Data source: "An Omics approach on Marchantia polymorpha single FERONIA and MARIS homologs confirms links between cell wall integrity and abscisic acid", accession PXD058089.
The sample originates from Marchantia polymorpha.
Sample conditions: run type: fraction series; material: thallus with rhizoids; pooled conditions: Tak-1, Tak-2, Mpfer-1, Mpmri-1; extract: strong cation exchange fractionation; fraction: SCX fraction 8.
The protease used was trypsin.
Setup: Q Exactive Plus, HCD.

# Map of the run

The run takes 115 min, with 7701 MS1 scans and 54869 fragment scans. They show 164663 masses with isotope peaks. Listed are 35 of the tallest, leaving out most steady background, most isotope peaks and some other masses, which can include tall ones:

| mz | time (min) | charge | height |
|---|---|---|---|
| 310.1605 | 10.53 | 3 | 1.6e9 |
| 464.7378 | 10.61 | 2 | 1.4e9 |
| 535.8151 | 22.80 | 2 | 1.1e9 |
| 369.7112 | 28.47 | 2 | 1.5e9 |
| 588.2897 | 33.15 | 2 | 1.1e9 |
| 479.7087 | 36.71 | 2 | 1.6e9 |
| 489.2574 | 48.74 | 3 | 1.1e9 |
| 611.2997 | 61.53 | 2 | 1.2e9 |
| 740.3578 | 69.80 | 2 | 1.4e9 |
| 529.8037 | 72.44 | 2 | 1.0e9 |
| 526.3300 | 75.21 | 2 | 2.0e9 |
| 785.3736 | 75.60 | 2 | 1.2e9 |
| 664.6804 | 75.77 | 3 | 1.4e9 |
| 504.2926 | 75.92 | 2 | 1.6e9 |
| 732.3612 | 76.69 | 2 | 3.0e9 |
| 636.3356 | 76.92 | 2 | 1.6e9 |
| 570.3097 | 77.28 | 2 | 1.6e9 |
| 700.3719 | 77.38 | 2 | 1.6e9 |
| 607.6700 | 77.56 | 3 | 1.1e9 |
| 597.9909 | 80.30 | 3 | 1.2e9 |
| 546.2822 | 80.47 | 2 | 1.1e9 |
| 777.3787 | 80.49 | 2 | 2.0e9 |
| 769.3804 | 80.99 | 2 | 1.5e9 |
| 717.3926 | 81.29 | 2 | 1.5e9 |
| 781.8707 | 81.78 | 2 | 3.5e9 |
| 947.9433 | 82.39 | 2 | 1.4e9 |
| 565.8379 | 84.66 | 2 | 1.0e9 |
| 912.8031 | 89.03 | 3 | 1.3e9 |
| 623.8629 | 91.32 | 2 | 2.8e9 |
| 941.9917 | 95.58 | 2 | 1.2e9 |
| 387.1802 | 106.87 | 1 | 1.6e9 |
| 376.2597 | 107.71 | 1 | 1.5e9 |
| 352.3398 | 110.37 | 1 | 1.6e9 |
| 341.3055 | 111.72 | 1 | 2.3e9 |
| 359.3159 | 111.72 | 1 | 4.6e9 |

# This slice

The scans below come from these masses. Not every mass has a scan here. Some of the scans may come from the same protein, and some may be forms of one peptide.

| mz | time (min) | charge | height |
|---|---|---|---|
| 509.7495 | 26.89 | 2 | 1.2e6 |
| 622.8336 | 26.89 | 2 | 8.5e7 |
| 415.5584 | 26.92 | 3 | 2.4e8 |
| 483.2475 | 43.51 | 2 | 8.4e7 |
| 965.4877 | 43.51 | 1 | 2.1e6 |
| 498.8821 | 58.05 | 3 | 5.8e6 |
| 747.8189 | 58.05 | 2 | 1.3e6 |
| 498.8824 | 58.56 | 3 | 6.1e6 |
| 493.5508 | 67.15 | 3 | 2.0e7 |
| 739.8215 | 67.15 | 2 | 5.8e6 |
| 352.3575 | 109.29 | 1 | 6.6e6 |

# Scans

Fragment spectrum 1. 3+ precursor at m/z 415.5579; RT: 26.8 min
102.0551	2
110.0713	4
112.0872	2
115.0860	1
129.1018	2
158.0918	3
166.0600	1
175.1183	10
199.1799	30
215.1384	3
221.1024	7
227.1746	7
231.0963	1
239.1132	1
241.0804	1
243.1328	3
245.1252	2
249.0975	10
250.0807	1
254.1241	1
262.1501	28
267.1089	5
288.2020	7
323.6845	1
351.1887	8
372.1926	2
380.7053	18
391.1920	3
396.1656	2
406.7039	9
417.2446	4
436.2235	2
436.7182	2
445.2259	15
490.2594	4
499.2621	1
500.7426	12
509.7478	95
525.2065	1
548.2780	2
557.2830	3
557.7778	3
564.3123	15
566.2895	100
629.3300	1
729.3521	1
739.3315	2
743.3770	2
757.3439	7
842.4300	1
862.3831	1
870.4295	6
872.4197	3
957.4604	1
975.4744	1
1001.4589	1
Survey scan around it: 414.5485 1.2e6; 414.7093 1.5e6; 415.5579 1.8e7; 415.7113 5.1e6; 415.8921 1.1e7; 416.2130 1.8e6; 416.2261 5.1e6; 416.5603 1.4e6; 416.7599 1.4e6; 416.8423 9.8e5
Best hit: ILEENRVESR
Chance of being right: 99%
Fragment ions: immonium E = 102.0551, immonium R-NH3 = 112.0872, y1-NH3 = 158.0918, y1 = 175.1183, a2 = 199.1799, int(LE-CO) = 215.1384, b2 = 227.1746, int(LE) = 243.1328, y2-NH3 = 245.1252, y2 = 262.1501, y5²⁺ = 323.6845, y6-NH3²⁺ = 372.1926, y6²⁺ = 380.7053, y3 = 391.1920, y7-H2O²⁺ = 436.2235, y7²⁺ = 445.2259, y4 = 490.2594, int(ENRV) = 499.2621, y8-H2O²⁺ = 500.7426, y8²⁺ = 509.7478, y9-H2O²⁺ = 557.2830, y9-NH3²⁺ = 557.7778, y9²⁺ = 566.2895, y5-NH3 = 629.3300, y6-NH3 = 743.3770, y7-NH3 = 872.4197, y8-NH3 = 1001.4589

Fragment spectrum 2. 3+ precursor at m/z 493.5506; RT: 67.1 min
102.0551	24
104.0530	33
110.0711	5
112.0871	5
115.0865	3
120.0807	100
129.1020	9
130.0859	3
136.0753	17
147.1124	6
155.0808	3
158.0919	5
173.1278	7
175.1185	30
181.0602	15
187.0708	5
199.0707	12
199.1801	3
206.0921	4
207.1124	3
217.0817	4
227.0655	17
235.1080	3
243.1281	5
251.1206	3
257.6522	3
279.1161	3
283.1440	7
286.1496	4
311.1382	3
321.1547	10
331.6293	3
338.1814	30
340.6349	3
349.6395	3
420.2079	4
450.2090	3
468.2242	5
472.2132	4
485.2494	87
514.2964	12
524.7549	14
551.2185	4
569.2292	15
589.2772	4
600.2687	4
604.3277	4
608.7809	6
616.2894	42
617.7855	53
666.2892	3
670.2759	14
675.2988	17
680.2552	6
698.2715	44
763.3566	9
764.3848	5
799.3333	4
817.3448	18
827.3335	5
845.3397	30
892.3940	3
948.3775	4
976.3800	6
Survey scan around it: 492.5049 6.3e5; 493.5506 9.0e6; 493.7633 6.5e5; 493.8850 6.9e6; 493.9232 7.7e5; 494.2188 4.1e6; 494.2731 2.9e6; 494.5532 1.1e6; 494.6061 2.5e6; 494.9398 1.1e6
Best hit: EDGEREFMFYR
Chance of being right: 99%
Fragment ions: a1 = 102.0551, immonium M = 104.0530, immonium R-NH3 = 112.0871, immonium F = 120.0807, immonium Y = 136.0753, y1-NH3 = 158.0919, y1 = 175.1185, int(GE) = 187.0708, a2 = 217.0817, b2-H2O = 227.0655, y3²⁺ = 243.1281, int(FM-CO) = 251.1206, int(FM) = 279.1161, int(FY-CO) = 283.1440, int(ER) = 286.1496, int(FY) = 311.1382, y2-NH3 = 321.1547, y2 = 338.1814, b6-H2O²⁺ = 349.6395, y3-NH3 = 468.2242, int(GERE) = 472.2132, y3 = 485.2494, y7²⁺ = 524.7549, b5-H2O = 569.2292, y8²⁺ = 589.2772, y9-H2O²⁺ = 608.7809, y4 = 616.2894, y9²⁺ = 617.7855, y10-H2O²⁺ = 666.2892, y10²⁺ = 675.2988, b6-H2O = 698.2715, y5 = 763.3566, b7-H2O = 845.3397, y6 = 892.3940, b8-H2O = 976.3800

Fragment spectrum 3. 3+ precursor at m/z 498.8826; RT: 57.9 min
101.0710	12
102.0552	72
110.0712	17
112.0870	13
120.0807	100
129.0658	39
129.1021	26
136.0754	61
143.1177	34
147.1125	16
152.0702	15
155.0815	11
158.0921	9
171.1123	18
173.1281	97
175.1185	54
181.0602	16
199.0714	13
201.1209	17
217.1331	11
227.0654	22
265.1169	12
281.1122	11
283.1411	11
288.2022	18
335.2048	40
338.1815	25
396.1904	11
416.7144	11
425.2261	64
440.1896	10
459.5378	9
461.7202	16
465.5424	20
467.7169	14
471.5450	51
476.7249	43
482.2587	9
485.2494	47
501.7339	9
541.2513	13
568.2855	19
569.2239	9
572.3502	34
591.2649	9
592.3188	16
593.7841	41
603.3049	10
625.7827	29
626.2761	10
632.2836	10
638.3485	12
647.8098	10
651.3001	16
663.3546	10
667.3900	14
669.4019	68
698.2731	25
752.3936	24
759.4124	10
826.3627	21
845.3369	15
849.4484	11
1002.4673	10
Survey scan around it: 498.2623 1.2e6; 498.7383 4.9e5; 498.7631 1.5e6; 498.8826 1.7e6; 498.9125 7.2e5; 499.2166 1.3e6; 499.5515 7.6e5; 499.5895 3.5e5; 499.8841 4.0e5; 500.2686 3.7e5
Relative to scan 2, the neutral mass is about 16.00 Da heavier. The peaks in common include that scan's y1, y2 and y3. Shifted by that mass, divided by the ion's charge: scan 2's y4 to 632.2836, y9²⁺ to 625.7827.
Best hit: EDGEREFM(ox)FYR
Chance of being right: 99%
Fragment ions: a1 = 102.0552, immonium R-NH3 = 112.0870, immonium F = 120.0807, immonium Y = 136.0754, y1-NH3 = 158.0921, y1 = 175.1185, b2-H2O = 227.0654, y2 = 338.1815, y3 = 485.2494, y4-CH4SO = 568.2855, b5-H2O = 569.2239, y9-CH4SO²⁺ = 593.7841, y9²⁺ = 625.7827, y4 = 632.2836, b6-H2O = 698.2731, b7-H2O = 845.3369

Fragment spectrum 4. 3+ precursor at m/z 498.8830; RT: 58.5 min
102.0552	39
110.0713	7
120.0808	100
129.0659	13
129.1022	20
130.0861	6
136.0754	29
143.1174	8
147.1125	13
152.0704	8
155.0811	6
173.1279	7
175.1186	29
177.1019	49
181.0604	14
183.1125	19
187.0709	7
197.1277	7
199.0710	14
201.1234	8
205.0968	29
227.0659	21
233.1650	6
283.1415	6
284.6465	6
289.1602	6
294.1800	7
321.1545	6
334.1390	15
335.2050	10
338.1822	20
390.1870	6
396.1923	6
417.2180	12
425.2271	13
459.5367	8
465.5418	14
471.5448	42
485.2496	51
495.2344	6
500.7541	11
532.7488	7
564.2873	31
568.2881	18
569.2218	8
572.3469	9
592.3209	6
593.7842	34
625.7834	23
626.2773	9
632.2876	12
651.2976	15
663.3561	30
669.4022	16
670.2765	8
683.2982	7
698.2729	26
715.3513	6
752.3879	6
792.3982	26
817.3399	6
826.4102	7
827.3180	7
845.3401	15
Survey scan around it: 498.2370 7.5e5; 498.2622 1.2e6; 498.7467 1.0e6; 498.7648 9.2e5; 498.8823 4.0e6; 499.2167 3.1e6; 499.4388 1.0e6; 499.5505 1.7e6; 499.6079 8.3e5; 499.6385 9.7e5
The same precursor as scan 3. Shared peaks include scan 3's y1, y2, y3, y4 and y9²⁺.
Best hit: EDGEREFM(ox)FYR
Chance of being right: 99%
Fragment ions: a1 = 102.0552, immonium F = 120.0808, immonium Y = 136.0754, y1 = 175.1186, b2-H2O = 227.0659, y2-NH3 = 321.1545, y2 = 338.1822, y3 = 485.2496, y7-CH4SO²⁺ = 500.7541, y7²⁺ = 532.7488, y4-CH4SO = 568.2881, y9-CH4SO²⁺ = 593.7842, y9²⁺ = 625.7834, y4 = 632.2876, y10-CH4SO²⁺ = 651.2976, y10²⁺ = 683.2982, b6-H2O = 698.2729, y5-CH4SO = 715.3513, b7-H2O = 845.3401

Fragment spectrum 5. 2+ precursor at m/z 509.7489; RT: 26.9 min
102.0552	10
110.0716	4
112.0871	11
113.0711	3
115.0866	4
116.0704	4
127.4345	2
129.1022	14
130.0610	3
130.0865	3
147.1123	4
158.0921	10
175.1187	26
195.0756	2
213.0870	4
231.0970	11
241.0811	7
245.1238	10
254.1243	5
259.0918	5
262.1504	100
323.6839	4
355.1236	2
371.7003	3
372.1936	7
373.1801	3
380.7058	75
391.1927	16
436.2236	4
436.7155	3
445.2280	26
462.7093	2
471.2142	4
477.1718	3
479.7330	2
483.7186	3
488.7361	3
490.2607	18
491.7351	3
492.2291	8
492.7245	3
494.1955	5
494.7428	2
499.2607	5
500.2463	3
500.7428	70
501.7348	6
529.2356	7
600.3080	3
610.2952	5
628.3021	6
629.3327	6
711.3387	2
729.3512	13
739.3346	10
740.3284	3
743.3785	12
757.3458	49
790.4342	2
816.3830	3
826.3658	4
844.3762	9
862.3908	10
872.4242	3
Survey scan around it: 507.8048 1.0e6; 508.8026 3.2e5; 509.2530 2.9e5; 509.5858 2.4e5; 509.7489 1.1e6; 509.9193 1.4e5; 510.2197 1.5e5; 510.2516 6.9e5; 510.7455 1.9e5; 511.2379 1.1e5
Against scan 1, this peptide measures about 226.17 Da lighter. The two peak together, so the shorter may have broken off the longer in the ion source. Recurring here: that scan's y1, y2, y3, y4, y5²⁺, y6²⁺ and y7²⁺.
Best hit: EENRVESR
Chance of being right: 99%
Fragment ions: a1 = 102.0552, immonium R-NH3 = 112.0871, y1-NH3 = 158.0921, y1 = 175.1187, a2 = 231.0970, b2-H2O = 241.0811, y2-NH3 = 245.1238, b2 = 259.0918, y2 = 262.1504, y5²⁺ = 323.6839, b3-H2O = 355.1236, y6-H2O²⁺ = 371.7003, y6-NH3²⁺ = 372.1936, y3-H2O = 373.1801, y6²⁺ = 380.7058, y3 = 391.1927, y7-H2O²⁺ = 436.2236, y7-NH3²⁺ = 436.7155, y7²⁺ = 445.2280, y4 = 490.2607, int(ENRV) = 499.2607, precursor-H2O²⁺ = 500.7428, b4 = 529.2356, a5 = 600.3080, b5-H2O = 610.2952, b5 = 628.3021, y5-NH3 = 629.3327, a6 = 729.3512, b6-H2O = 739.3346, y6-NH3 = 743.3785, b6 = 757.3458, a7 = 816.3830, b7-H2O = 826.3658, b7 = 844.3762, y7-NH3 = 872.4242

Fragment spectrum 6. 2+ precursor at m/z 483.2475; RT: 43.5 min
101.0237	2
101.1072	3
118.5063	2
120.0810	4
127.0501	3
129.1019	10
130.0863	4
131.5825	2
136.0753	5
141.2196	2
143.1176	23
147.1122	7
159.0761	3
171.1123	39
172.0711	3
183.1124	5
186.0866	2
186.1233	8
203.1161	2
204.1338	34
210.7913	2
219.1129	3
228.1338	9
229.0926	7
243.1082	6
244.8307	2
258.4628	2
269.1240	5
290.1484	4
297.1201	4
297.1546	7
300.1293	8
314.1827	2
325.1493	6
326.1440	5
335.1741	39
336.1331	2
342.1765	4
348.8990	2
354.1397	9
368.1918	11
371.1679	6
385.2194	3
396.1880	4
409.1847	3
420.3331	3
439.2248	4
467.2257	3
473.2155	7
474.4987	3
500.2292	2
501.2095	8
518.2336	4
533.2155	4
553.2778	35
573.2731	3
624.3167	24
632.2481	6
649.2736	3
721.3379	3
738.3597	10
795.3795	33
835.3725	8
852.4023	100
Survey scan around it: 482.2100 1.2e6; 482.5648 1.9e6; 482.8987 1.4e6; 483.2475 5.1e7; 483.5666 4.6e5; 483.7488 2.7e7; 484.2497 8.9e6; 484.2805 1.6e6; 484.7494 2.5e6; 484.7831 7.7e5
Best hit: LGGNAAFMGK
Chance of being right: 99%
Fragment ions: immonium K = 101.1072, immonium F = 120.0810, y1-H2O = 129.1019, y1-NH3 = 130.0863, a2 = 143.1176, y1 = 147.1122, b2 = 171.1123, int(GN) = 172.0711, int(NA) = 186.0866, y2-H2O = 186.1233, y2 = 204.1338, int(AF) = 219.1129, b3 = 228.1338, int(GGN) = 229.0926, int(GNA) = 243.1082, int(AAF) = 290.1484, int(GGNA) = 300.1293, a4 = 314.1827, b4-NH3 = 325.1493, y3 = 335.1741, b4 = 342.1765, b5-NH3 = 396.1880, b6-NH3 = 467.2257, y5 = 553.2778, y6 = 624.3167, y7-NH3 = 721.3379, y7 = 738.3597, y8 = 795.3795, y9-NH3 = 835.3725, y9 = 852.4023

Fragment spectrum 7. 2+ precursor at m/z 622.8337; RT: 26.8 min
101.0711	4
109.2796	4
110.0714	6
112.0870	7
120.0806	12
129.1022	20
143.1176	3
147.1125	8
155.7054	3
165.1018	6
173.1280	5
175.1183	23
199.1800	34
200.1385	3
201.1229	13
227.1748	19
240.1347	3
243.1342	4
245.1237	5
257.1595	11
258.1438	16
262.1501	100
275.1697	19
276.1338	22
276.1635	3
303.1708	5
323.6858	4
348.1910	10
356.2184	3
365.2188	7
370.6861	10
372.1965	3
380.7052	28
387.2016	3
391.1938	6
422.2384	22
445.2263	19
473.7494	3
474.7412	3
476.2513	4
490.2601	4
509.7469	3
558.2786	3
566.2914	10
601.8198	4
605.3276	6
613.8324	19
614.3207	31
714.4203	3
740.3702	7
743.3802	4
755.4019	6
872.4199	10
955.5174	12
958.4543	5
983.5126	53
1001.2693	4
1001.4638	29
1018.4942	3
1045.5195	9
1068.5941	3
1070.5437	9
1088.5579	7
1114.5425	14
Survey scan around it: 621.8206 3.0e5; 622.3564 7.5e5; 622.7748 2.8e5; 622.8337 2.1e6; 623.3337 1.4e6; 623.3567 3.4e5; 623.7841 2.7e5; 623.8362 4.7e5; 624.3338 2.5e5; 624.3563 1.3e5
Same neutral mass as scan 1, at another charge and at about the same time. Shared peaks include scan 1's y2, y3, y4, y5²⁺, y6²⁺, y7²⁺, y8²⁺ and y9²⁺.
Best hit: ILEENRVESR
Chance of being right: 99%
Fragment ions: immonium R-NH3 = 112.0870, y1 = 175.1183, a2 = 199.1800, b2 = 227.1748, int(LE) = 243.1342, y2-NH3 = 245.1237, y2 = 262.1501, y5²⁺ = 323.6858, b3 = 356.2184, y6-NH3²⁺ = 372.1965, y6²⁺ = 380.7052, y3 = 391.1938, y7²⁺ = 445.2263, y4 = 490.2601, y8²⁺ = 509.7469, y9²⁺ = 566.2914, precursor-H2O²⁺ = 613.8324, precursor-NH3²⁺ = 614.3207, y6-NH3 = 743.3802, b6 = 755.4019, y7-NH3 = 872.4199, a8 = 955.5174, b8 = 983.5126, y8-NH3 = 1001.4638, y8 = 1018.4942, b9 = 1070.5437, y9-NH3 = 1114.5425

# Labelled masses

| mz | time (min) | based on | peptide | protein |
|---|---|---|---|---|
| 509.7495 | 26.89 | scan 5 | EENRVESR | fructokinase (A0A176VSY5) |
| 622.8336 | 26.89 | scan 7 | ILEENRVESR | fructokinase (A0A176VSY5) |
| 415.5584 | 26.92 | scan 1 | ILEENRVESR | fructokinase (A0A176VSY5) |
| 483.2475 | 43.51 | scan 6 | LGGNAAFMGK | fructokinase (A0A176VSY5) |
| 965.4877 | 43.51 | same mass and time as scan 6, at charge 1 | LGGNAAFMGK | fructokinase (A0A176VSY5) |
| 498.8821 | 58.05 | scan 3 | EDGEREFM(ox)FYR | fructokinase (A0A176VSY5) |
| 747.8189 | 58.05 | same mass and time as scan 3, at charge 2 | EDGEREFM(ox)FYR | fructokinase (A0A176VSY5) |
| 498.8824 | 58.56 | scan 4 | EDGEREFM(ox)FYR | fructokinase (A0A176VSY5) |
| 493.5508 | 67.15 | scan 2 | EDGEREFMFYR | fructokinase (A0A176VSY5) |
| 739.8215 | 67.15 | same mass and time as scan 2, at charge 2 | EDGEREFMFYR | fructokinase (A0A176VSY5) |
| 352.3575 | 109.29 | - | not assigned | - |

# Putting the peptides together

- Scans 1, 2, 3, 4, 5, 6 and 7: 4 peptides of fructokinase (AXG93_285s1090, A0A176VSY5). These scans cover residues 253-262, 275-284 and 303-313 of its 527 residues.